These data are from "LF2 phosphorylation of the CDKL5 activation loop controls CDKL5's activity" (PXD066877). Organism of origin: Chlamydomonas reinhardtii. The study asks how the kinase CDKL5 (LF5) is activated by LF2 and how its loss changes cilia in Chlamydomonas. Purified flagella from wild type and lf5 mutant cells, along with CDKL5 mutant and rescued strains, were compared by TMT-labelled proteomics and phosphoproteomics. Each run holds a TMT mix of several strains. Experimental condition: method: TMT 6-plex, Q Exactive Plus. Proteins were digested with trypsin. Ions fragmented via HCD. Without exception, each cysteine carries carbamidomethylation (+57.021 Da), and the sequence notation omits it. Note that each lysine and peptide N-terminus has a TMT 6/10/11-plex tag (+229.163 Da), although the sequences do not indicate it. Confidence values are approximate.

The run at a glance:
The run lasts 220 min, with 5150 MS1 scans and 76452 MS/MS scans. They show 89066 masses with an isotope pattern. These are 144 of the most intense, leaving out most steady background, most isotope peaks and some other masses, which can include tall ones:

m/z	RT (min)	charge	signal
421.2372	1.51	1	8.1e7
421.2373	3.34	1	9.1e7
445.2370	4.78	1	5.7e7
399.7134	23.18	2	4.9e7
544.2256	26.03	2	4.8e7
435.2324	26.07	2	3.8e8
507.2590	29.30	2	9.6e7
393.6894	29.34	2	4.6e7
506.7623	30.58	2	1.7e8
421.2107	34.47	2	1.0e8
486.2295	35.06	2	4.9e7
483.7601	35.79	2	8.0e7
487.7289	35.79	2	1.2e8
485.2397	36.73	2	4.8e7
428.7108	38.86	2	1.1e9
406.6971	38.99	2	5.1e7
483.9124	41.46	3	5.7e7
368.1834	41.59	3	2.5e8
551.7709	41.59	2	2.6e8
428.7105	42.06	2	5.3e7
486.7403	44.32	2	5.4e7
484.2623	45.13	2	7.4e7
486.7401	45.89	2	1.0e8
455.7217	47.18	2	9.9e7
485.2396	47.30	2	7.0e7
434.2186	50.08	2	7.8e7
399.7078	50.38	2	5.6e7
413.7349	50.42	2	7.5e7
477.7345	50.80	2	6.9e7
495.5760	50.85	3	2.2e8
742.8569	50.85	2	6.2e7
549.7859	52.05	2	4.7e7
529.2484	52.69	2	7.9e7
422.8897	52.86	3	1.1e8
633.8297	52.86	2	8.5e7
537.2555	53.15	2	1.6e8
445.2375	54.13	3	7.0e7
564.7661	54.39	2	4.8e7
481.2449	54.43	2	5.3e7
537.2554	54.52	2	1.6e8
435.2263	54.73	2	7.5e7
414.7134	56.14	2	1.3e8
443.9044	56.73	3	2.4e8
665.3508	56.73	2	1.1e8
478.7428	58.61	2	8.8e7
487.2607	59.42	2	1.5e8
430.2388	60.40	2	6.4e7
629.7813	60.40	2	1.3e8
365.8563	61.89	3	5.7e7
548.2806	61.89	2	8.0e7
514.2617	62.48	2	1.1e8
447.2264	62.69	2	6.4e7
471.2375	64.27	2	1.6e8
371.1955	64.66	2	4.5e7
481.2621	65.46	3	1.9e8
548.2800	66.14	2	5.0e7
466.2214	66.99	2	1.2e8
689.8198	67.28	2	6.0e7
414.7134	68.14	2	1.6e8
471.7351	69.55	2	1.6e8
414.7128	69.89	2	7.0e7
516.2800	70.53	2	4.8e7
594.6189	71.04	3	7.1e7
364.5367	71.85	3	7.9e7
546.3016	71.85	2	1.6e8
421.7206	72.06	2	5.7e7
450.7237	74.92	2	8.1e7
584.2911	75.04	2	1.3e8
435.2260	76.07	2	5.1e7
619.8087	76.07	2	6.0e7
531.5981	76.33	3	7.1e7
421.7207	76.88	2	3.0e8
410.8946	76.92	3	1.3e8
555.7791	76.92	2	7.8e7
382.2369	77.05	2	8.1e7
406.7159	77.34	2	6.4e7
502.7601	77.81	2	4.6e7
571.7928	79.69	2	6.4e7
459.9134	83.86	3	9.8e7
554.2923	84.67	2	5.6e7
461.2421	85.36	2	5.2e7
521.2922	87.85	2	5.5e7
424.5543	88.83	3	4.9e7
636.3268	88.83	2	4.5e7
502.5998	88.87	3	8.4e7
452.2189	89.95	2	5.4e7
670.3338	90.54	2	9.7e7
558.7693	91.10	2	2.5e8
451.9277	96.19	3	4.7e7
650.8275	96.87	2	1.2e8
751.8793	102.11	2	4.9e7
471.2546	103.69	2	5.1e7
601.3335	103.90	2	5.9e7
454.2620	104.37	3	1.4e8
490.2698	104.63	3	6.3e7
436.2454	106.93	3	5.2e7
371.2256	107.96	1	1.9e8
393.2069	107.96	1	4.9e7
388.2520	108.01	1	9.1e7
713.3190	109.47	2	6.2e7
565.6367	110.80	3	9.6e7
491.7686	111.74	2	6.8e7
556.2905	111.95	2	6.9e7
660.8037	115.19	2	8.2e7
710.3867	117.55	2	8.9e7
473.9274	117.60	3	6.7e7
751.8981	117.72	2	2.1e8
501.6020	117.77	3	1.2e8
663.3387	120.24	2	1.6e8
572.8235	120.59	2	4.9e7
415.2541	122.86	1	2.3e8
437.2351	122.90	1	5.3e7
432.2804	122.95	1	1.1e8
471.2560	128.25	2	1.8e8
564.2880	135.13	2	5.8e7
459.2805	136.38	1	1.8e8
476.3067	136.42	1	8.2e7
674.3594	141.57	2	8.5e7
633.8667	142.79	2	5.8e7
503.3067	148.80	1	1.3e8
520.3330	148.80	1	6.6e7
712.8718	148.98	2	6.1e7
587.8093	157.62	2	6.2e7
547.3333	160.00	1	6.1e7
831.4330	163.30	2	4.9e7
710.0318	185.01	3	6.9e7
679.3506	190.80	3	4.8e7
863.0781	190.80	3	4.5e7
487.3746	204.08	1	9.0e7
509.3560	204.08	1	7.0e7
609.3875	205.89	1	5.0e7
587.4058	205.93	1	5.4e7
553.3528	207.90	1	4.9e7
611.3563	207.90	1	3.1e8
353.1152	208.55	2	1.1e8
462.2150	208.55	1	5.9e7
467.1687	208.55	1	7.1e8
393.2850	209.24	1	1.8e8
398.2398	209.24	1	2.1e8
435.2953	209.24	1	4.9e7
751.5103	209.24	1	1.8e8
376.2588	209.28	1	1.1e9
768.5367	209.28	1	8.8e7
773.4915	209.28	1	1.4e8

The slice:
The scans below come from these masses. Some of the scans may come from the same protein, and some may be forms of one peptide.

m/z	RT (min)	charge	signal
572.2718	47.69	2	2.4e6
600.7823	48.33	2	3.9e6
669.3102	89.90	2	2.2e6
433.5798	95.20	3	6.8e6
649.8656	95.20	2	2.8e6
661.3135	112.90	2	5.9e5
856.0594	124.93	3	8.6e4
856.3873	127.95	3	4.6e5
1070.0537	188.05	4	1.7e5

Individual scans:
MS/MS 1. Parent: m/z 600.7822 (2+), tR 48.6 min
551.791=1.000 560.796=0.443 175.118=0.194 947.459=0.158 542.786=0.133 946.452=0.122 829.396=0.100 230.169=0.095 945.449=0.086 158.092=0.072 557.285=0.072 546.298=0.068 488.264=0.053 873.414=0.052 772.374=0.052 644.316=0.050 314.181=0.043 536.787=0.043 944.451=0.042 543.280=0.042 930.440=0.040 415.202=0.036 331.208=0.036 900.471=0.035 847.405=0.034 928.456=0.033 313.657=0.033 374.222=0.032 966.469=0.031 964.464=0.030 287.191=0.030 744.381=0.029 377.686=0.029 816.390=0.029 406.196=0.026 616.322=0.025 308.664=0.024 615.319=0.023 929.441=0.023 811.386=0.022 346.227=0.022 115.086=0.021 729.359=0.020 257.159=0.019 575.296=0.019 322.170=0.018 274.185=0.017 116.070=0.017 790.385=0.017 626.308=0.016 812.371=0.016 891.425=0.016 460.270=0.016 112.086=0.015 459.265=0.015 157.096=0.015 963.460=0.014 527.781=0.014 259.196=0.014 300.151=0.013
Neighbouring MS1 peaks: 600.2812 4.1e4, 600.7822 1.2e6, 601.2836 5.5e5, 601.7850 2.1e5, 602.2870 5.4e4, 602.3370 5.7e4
Fragment matches: R-NH3 immonium = 112.086 | int(GV) = 157.096 | y1-NH3 = 158.092 | y1 = 175.118 | whole tag = 230.169 | y2-NH3 = 257.159 | a1 = 259.196 | y2 = 274.185 | b1 = 287.191 | y3-NH3 = 314.181 | y3 = 331.208 | a2 = 346.227 | b2 = 374.222 | y4 = 459.265 | a3 = 460.270 | b3 = 488.264 | y5 = 546.298 | precursor-H3PO4^2 = 551.791 | b4-H3PO4 = 557.285 | y6-H3PO4 = 615.319 | b5-H3PO4 = 644.316 | y7-H3PO4 = 729.359 | b6-H3PO4 = 772.374 | y8-H3PO4 = 816.390 | b7-H3PO4 = 829.396
Ranked matches: {"GSNS(ph)SQGVR": "more likely than not", "GSNSS(ph)QGVR": "less likely"}
Localization is not certain.

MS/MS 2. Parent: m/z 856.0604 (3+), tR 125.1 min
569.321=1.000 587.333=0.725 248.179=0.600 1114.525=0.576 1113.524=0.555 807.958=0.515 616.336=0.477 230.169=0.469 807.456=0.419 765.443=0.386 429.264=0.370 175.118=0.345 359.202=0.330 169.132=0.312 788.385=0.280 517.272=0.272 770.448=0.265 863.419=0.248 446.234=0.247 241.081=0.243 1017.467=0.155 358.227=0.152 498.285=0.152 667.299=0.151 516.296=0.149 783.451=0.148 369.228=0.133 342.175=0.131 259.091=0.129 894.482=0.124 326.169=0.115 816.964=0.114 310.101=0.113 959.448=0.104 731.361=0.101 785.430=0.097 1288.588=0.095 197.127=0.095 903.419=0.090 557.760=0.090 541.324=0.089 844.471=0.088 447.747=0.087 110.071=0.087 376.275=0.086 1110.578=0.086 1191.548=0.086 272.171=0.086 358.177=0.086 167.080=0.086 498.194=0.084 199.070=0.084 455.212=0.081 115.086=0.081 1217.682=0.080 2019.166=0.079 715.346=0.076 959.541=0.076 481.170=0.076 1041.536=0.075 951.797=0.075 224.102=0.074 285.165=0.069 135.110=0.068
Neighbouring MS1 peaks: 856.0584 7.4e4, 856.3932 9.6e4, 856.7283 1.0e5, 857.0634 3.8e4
Fragment matches: int(PV-CO) = 169.132 | y1 = 175.118 | int(PV) = 197.127 | whole tag = 230.169 | int(EE-H2O) = 241.081 | int(EE) = 259.091 | int(PVE) = 326.169 | y3-NH3 = 342.175 | b1 = 358.227 | y3 = 359.202 | b2 = 429.264 | y4 = 446.234 | int(PVEE) = 455.212 | int(PGGNGD) = 498.194 | b3-H3PO4 = 498.285 | y5 = 517.272 | b4-H3PO4 = 569.321 | y6 = 616.336 | b4 = 667.299 | y7 = 731.361 | b6-H3PO4 = 765.443 | y8 = 788.385 | b6 = 863.419 | b7-H3PO4 = 894.482 | y10 = 959.448 | y12 = 1113.524 | y12 isotope = 1114.525
Ranked matches: {"QAS(ph)APVEESASSPGGNGDVASPSR": "about even", "QASAPVEESASS(ph)PGGNGDVASPSR": "less likely", "QASAPVEES(ph)ASSPGGNGDVASPSR": "less likely", "QASAPVEESAS(ph)SPGGNGDVASPSR": "less likely"}
Localization is not certain.

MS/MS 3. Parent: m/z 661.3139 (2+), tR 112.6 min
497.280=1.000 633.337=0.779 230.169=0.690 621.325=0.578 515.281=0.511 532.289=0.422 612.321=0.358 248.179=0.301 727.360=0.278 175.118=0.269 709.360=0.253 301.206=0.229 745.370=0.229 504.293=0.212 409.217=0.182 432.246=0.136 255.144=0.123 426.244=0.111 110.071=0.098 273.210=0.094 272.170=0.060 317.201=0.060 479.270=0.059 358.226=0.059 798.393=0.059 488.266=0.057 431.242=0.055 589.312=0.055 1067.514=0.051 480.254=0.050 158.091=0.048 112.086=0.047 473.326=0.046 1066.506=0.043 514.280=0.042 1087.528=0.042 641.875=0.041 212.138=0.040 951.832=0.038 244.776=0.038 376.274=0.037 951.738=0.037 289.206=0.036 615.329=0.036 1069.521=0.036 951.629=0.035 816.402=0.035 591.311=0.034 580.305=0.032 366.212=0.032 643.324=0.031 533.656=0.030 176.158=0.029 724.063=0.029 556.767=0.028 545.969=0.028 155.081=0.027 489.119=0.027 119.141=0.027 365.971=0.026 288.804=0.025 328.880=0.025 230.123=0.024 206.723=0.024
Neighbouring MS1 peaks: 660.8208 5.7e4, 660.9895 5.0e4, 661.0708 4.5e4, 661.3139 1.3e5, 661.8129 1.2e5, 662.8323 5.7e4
Fragment matches: R-NH3 immonium = 112.086 | int(PG) = 155.081 | y1-NH3 = 158.091 | y1 = 175.118 | whole tag = 230.169 | y2-NH3 = 255.144 | y2 = 272.170 | a1 = 273.210 | b1 = 301.206 | y4-NH3 = 409.217 | y4 = 426.244 | b2 = 432.246 | y5-NH3 = 480.254 | y5 = 497.280 | b3-H3PO4 = 515.281 | precursor-H3PO4^2 = 612.321 | y7 = 709.360 | b5-H3PO4 = 727.360 | b6-H3PO4 = 798.393
Ranked matches: {"AMT(ph)PDAPGPR": "almost certain"}

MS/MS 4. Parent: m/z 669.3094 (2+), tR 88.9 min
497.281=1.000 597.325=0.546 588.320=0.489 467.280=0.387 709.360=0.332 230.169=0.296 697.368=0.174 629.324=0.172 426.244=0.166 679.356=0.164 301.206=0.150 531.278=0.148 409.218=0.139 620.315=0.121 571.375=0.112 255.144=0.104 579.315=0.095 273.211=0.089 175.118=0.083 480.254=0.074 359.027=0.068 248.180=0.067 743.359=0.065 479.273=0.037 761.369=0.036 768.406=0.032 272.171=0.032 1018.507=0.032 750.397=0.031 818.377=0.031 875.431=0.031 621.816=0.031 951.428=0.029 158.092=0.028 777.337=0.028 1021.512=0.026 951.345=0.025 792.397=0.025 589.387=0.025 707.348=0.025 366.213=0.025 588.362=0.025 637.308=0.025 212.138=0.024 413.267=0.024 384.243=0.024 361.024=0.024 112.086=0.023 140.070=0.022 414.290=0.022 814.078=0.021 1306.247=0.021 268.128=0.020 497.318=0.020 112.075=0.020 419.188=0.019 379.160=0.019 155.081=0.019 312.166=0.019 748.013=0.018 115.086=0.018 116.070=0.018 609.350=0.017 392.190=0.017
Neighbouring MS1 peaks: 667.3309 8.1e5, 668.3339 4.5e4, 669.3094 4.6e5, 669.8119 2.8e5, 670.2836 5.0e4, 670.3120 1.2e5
Relative to scan 3, the neutral mass is about 15.99 Da heavier. Shared peaks include scan 3's b1, y1, y2, y4, y5 and y7.
Fragment matches: R-NH3 immonium = 112.086 | int(PG) = 155.081 | y1-NH3 = 158.092 | y1 = 175.118 | whole tag = 230.169 | y2-NH3 = 255.144 | y2 = 272.171 | a1 = 273.211 | b1 = 301.206 | y3-NH3 = 312.166 | b2-CH4SO = 384.243 | y4-NH3 = 409.218 | y4 = 426.244 | y5-NH3 = 480.254 | y5 = 497.281 | b3-H3PO4 = 531.278 | precursor-H3PO4^2 = 620.315 | precursor-CH4SO^2 = 637.308 | y7 = 709.360 | b5-H3PO4 = 743.359 | b5-CH4SO = 777.337 | y8-H3PO4 = 792.397
Ranked matches: {"AM(ox)T(ph)PDAPGPR": "almost certain"}

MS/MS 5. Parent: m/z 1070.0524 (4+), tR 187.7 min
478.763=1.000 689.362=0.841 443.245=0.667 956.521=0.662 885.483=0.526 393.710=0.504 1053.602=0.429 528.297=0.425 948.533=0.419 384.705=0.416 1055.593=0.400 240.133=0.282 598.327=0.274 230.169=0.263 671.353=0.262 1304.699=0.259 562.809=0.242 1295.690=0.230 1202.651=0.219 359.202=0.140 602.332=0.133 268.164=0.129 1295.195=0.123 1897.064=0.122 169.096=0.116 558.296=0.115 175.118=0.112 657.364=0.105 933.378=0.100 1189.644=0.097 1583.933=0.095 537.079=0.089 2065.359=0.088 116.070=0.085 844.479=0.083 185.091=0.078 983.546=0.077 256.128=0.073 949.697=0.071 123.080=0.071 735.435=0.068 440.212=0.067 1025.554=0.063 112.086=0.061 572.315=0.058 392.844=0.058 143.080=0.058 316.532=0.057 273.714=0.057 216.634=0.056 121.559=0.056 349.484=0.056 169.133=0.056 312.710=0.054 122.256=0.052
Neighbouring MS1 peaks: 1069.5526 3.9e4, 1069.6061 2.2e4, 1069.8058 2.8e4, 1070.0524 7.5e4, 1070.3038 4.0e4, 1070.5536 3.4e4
Fragment matches: R-NH3 immonium = 112.086 | y1 = 175.118 | whole tag = 230.169 | int(ASP) = 256.128 | int(PVA) = 268.164 | y3 = 359.202 | int(PSPAS) = 440.212 | y5 = 558.296 | b4 = 602.332 | y6 = 657.364 | b5-H2O = 671.353 | b5 = 689.362 | b7 = 885.483 | y16^2 = 948.533 | b8 = 956.521 | y17-NH3^2 = 983.546 | y10 = 1053.602 | b9 = 1055.593
Ranked matches: {"ATEASPVAVS(ph)AAAESPSPASTTSPSEATKPTVVVAQPSR picked at isotope +2": "less likely", "ATEASPVAVSAAAES(ph)PSPASTTSPSEATKPTVVVAQPSR picked at isotope +2": "less likely", "ATEASPVAVSAAAESPS(ph)PASTTSPSEATKPTVVVAQPSR picked at isotope +2": "less likely", "ATEASPVAVSAAAESPSPASTTS(ph)PSEATKPTVVVAQPSR picked at isotope +2": "less likely"}
Localization is not certain.

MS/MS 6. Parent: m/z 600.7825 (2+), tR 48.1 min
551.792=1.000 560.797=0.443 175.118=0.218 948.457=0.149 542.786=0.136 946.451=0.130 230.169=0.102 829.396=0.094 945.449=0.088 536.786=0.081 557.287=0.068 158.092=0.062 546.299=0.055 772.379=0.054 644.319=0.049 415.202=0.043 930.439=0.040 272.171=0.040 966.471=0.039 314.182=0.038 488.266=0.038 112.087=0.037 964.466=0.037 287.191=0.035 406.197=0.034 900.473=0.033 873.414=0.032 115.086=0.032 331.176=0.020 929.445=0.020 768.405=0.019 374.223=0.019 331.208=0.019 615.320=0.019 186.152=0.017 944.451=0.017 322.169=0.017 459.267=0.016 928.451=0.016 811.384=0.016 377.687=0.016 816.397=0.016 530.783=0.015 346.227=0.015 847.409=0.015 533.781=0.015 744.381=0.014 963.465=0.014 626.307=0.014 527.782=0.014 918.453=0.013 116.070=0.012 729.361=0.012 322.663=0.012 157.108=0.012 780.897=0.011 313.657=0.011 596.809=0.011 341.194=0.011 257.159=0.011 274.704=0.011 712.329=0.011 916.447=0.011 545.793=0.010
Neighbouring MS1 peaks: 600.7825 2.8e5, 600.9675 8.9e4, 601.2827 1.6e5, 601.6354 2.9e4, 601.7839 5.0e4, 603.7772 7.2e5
Fragment matches: R-NH3 immonium = 112.087 | y1-H2O = 157.108 | y1-NH3 = 158.092 | y1 = 175.118 | whole tag = 230.169 | y2-NH3 = 257.159 | b1 = 287.191 | y3-NH3 = 314.182 | y3 = 331.208 | a2 = 346.227 | b2 = 374.223 | y4 = 459.267 | b3 = 488.266 | y5 = 546.299 | precursor-H3PO4^2 = 551.792 | b4-H3PO4 = 557.287 | y6-H3PO4 = 615.320 | b5-H3PO4 = 644.319 | y7-H3PO4 = 729.361 | b6-H3PO4 = 772.379 | y8-H3PO4 = 816.397 | b7-H3PO4 = 829.396
Ranked matches: {"GSNS(ph)SQGVR": "almost certain"}

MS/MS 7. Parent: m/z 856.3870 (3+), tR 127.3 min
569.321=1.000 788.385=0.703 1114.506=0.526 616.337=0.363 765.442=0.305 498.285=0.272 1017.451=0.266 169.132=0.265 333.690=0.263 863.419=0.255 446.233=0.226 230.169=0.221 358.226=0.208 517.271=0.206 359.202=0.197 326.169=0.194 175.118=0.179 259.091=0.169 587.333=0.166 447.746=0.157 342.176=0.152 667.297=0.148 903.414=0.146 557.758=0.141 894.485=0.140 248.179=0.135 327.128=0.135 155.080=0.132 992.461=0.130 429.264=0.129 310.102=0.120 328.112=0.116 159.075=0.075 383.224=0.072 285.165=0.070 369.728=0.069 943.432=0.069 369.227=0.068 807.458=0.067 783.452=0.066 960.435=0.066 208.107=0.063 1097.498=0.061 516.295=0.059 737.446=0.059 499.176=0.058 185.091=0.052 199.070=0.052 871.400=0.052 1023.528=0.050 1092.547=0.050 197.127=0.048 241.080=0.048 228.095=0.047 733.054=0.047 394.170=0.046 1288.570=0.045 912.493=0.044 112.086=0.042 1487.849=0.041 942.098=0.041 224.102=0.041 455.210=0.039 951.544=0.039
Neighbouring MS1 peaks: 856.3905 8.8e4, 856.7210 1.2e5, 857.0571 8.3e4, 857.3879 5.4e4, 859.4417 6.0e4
Fragment matches: R-NH3 immonium = 112.086 | int(PG) = 155.080 | int(SA) = 159.075 | int(PV-CO) = 169.132 | y1 = 175.118 | int(SP) = 185.091 | int(PV) = 197.127 | whole tag = 230.169 | int(EE-H2O) = 241.080 | int(EE) = 259.091 | int(PVE) = 326.169 | int(PGGN(deam)) = 327.128 | y3-NH3 = 342.176 | b1 = 358.226 | y3 = 359.202 | b2 = 429.264 | y4 = 446.233 | int(PVEE) = 455.210 | b3-H3PO4 = 498.285 | int(PGGN(deam)GD) = 499.176 | y5 = 517.271 | y12^2 = 557.758 | b4-H3PO4 = 569.321 | y6 = 616.337 | b4 = 667.297 | b6-H3PO4 = 765.442 | y8 = 788.385 | b6 = 863.419 | b7-H3PO4 = 894.485 | y9 = 903.414 | y10 = 960.435 | b7 = 992.461 | y11 = 1017.451 | b8-H3PO4 = 1023.528 | y12 = 1114.506 | y14 = 1288.570
Ranked matches: {"QAS(ph)APVEESASSPGGN(deam)GDVASPSR": "highly likely"}

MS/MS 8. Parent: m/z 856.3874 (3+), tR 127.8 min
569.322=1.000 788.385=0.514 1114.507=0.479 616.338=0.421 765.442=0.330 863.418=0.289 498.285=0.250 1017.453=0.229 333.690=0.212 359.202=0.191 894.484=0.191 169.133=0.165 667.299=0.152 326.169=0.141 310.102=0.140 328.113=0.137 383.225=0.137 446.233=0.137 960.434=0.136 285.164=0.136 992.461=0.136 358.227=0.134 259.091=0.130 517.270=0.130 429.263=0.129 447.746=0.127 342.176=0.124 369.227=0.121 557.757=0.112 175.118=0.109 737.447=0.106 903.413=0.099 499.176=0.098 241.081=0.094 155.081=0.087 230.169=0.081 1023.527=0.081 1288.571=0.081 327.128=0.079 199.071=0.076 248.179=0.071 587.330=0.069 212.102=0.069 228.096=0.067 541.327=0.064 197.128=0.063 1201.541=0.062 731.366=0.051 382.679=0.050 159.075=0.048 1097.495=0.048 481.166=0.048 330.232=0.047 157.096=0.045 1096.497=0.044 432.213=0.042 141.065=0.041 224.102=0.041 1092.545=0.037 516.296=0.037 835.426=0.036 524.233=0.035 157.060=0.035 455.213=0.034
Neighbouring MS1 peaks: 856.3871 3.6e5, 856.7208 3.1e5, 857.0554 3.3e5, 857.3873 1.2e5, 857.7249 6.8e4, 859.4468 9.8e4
Same precursor as scan 7. Shared peaks include that scan's y6, y8, y9, y10, y11, y12, y12^2 and y14.
Fragment matches: int(SA-H2O) = 141.065 | int(PG) = 155.081 | int(SA) = 159.075 | int(PV-CO) = 169.133 | y1 = 175.118 | int(PV) = 197.128 | int(PGG) = 212.102 | whole tag = 230.169 | int(EE-H2O) = 241.081 | int(EE) = 259.091 | int(PVE) = 326.169 | int(PGGN(deam)) = 327.128 | a1 = 330.232 | y3-NH3 = 342.176 | b1 = 358.227 | y3 = 359.202 | b2 = 429.263 | y4 = 446.233 | int(PVEE) = 455.213 | b3-H3PO4 = 498.285 | int(PGGN(deam)GD) = 499.176 | y5 = 517.270 | y12^2 = 557.757 | b4-H3PO4 = 569.322 | y6 = 616.338 | b4 = 667.299 | y7 = 731.366 | b6-H3PO4 = 765.442 | y8 = 788.385 | a6 = 835.426 | b6 = 863.418 | b7-H3PO4 = 894.484 | y9 = 903.413 | y10 = 960.434 | b7 = 992.461 | y11 = 1017.453 | b8-H3PO4 = 1023.527 | y12-H2O = 1096.497 | y12-H2O isotope = 1097.495 | y12 = 1114.507 | y13 = 1201.541 | y14 = 1288.571
Ranked matches: {"QAS(ph)APVEESASSPGGN(deam)GDVASPSR": "highly likely"}

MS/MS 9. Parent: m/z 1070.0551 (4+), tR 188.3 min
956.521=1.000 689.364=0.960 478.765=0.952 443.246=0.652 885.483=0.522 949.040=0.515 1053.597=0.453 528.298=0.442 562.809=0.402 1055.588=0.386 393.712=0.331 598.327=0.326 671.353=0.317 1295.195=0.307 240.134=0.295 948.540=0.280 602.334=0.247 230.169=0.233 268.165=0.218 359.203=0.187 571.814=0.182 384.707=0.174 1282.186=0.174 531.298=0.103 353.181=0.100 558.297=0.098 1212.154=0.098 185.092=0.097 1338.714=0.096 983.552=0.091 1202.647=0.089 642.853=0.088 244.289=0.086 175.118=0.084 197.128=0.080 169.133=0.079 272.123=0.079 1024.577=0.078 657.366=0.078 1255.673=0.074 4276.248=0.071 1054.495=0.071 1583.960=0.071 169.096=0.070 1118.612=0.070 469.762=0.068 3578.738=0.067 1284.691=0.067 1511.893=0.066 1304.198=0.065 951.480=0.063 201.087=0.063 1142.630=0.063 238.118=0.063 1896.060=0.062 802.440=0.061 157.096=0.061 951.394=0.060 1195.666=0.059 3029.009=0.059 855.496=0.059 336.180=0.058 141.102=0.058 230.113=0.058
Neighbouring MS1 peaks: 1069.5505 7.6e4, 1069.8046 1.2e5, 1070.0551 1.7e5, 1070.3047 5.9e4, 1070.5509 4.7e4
Fragment matches: int(PA-CO) = 141.102 | int(SP-CO) = 157.096 | int(PA) = 169.096 | int(PV-CO) = 169.133 | y1 = 175.118 | int(SP) = 185.092 | int(PV) = 197.128 | int(EA) = 201.087 | int(SAA) = 230.113 | whole tag = 230.169 | int(PVA) = 268.165 | int(AAE) = 272.123 | int(PSPA) = 353.181 | y3 = 359.203 | b3 = 531.298 | y5 = 558.297 | b4 = 602.334 | y6 = 657.366 | b5-H2O = 671.353 | b5 = 689.364 | y8 = 855.496 | b7 = 885.483 | y16^2 = 948.540 | y16^2 isotope = 949.040 | b8 = 956.521 | y17-NH3^2 = 983.552 | y10 = 1053.597 | b9 = 1055.588 | b10 = 1142.630 | b11-H2O = 1195.666 | y22-NH3^2 = 1212.154 | y23-NH3^2 = 1255.673 | b12 = 1284.691 | y24-NH3^2 = 1304.198 | y12 = 1511.893 | y16 = 1896.060
Ranked matches: {"ATEASPVAVSAAAES(ph)PSPASTTSPSEATKPTVVVAQPSR picked at isotope +2": "less likely", "ATEASPVAVSAAAESPS(ph)PASTTSPSEATKPTVVVAQPSR picked at isotope +2": "less likely", "ATEASPVAVSAAAESPSPASTTS(ph)PSEATKPTVVVAQPSR picked at isotope +2": "less likely", "ATEASPVAVSAAAESPSPAS(ph)TTSPSEATKPTVVVAQPSR picked at isotope +2": "less likely"}
Localization is not certain.

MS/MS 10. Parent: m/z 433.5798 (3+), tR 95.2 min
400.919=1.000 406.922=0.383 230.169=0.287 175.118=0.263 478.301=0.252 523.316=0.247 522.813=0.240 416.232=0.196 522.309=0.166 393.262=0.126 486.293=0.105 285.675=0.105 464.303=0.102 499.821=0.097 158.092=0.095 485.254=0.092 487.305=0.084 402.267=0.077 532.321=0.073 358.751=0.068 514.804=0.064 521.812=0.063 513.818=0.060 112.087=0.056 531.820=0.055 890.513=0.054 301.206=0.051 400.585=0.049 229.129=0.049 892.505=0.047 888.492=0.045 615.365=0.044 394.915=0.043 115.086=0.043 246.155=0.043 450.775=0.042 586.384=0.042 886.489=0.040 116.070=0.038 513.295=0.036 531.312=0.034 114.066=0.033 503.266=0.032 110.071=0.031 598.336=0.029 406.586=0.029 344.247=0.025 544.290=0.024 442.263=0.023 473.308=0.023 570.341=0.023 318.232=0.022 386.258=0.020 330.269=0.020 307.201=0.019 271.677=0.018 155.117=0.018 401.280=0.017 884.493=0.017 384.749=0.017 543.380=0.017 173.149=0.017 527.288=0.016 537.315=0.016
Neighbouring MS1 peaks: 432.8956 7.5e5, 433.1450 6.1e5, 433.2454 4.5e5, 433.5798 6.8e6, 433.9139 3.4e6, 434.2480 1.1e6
Fragment matches: R-NH3 immonium = 112.087 | y1-NH3 = 158.092 | y1 = 175.118 | y2-NH3 = 229.129 | whole tag = 230.169 | y2 = 246.155 | b1 = 301.206 | y4^2 = 358.751 | y5-H3PO4^2 = 393.262 | precursor-H3PO4^3 = 400.919 | b2 = 416.232 | y6-H3PO4^2 = 450.775 | b5-H3PO4^2 = 478.301 | b3-H3PO4 = 485.254 | b6-H3PO4^2 = 513.818 | b5^2 = 527.288 | y3-NH3 = 586.384 | b4-H3PO4 = 598.336
Ranked matches: {"ADS(ph)LKAR": "highly likely"}

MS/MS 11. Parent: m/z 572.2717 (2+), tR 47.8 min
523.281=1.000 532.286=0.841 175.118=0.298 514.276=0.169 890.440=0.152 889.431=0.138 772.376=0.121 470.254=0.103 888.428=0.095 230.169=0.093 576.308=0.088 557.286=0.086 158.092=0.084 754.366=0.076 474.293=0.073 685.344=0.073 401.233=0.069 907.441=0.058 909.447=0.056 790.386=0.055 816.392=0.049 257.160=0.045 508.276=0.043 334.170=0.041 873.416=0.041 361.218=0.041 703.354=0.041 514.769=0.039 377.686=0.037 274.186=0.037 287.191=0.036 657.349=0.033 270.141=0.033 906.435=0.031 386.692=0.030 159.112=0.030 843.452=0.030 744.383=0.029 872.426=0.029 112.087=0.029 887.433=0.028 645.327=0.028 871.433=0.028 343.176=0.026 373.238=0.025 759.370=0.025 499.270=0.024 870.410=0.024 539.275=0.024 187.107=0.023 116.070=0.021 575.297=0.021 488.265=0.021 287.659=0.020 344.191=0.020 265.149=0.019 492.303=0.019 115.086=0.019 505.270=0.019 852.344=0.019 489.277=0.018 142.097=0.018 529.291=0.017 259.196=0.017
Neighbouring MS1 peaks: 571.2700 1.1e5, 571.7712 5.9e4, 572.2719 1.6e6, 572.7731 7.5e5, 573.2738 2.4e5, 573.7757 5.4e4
Fragment matches: R-NH3 immonium = 112.087 | y1-NH3 = 158.092 | int(SV-CO) = 159.112 | y1 = 175.118 | int(SV) = 187.107 | whole tag = 230.169 | y2-NH3 = 257.160 | a1 = 259.196 | y2 = 274.186 | b1 = 287.191 | y3-NH3 = 344.191 | y3 = 361.218 | a2 = 373.238 | b2 = 401.233 | b3-H3PO4 = 470.254 | y4 = 489.277 | precursor-H3PO4^2 = 523.281 | b4-H3PO4 = 557.286 | y5 = 576.308 | y6-H3PO4 = 645.327 | b5-H3PO4 = 685.344 | y7-H3PO4 = 759.370 | b6-H3PO4 = 772.376 | b6-H2O = 852.344
Ranked matches: {"GNS(ph)SQSVR": "more likely than not", "GNSS(ph)QSVR": "less likely"}
Localization is not certain.

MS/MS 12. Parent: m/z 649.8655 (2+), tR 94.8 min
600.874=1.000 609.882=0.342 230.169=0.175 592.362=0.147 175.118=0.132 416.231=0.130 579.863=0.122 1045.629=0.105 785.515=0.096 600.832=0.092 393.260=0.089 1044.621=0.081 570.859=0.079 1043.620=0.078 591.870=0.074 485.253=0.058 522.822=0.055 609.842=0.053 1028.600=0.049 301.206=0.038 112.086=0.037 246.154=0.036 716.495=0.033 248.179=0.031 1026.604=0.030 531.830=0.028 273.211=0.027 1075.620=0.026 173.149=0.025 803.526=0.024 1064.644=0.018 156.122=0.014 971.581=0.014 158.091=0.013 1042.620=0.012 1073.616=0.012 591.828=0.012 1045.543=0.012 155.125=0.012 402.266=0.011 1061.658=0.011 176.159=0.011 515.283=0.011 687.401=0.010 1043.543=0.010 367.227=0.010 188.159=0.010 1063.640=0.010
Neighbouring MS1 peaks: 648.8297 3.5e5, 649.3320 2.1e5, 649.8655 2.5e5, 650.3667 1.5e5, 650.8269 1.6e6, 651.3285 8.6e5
The same neutral mass as scan 10, at another charge and at about the same time. The peaks in common include that scan's b1, b2, y1 and y2.
Fragment matches: R-NH3 immonium = 112.086 | y1-NH3 = 158.091 | y1 = 175.118 | whole tag = 230.169 | y2 = 246.154 | a1 = 273.211 | b1 = 301.206 | y5-H3PO4^2 = 393.260 | b2 = 416.231 | b3-H3PO4 = 485.253 | precursor-H3PO4^2 = 600.874 | y4 = 716.495 | y5-H3PO4 = 785.515
Ranked matches: {"ADS(ph)LKAR": "more likely than not"}

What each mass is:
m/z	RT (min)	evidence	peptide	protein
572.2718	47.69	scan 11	GNS(ph)SQSVR (site uncertain)	TOG domain-containing protein (A0A2K3DAQ4)
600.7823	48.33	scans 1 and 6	GSNS(ph)SQGVR	TOG domain-containing protein (A0A2K3DAQ4)
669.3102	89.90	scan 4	AM(ox)T(ph)PDAPGPR	TOG domain-containing protein (A0A2K3DAQ4)
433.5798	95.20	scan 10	ADS(ph)LKAR	TOG domain-containing protein (A0A2K3DAQ4)
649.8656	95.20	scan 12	ADS(ph)LKAR (uncertain)	TOG domain-containing protein (A0A2K3DAQ4), if the peptide is right
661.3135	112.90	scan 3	AMT(ph)PDAPGPR	TOG domain-containing protein (A0A2K3DAQ4)
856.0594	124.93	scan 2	QAS(ph)APVEESASSPGGNGDVASPSR (site uncertain)	TOG domain-containing protein (A0A2K3DAQ4)
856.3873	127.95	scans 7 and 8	QAS(ph)APVEESASSPGGN(deam)GDVASPSR	TOG domain-containing protein (A0A2K3DAQ4)
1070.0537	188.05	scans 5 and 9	ATEASPVAVS(ph)AAAESPSPASTTSPSEATKPTVVVAQPSR picked at isotope +2 (only a guess)	TOG domain-containing protein (A0A2K3DAQ4), if the peptide is right

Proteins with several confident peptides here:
- Scans 1, 2, 3, 4, 6, 7, 8, 10 and 11: 5 peptides of TOG domain-containing protein (CHLRE_10g444400v5, A0A2K3DAQ4). These scans cover residues 43-52, 94-117, 574-590 and 595-601 of its 629 residues. Scans 5, 9 and 12 may belong here too.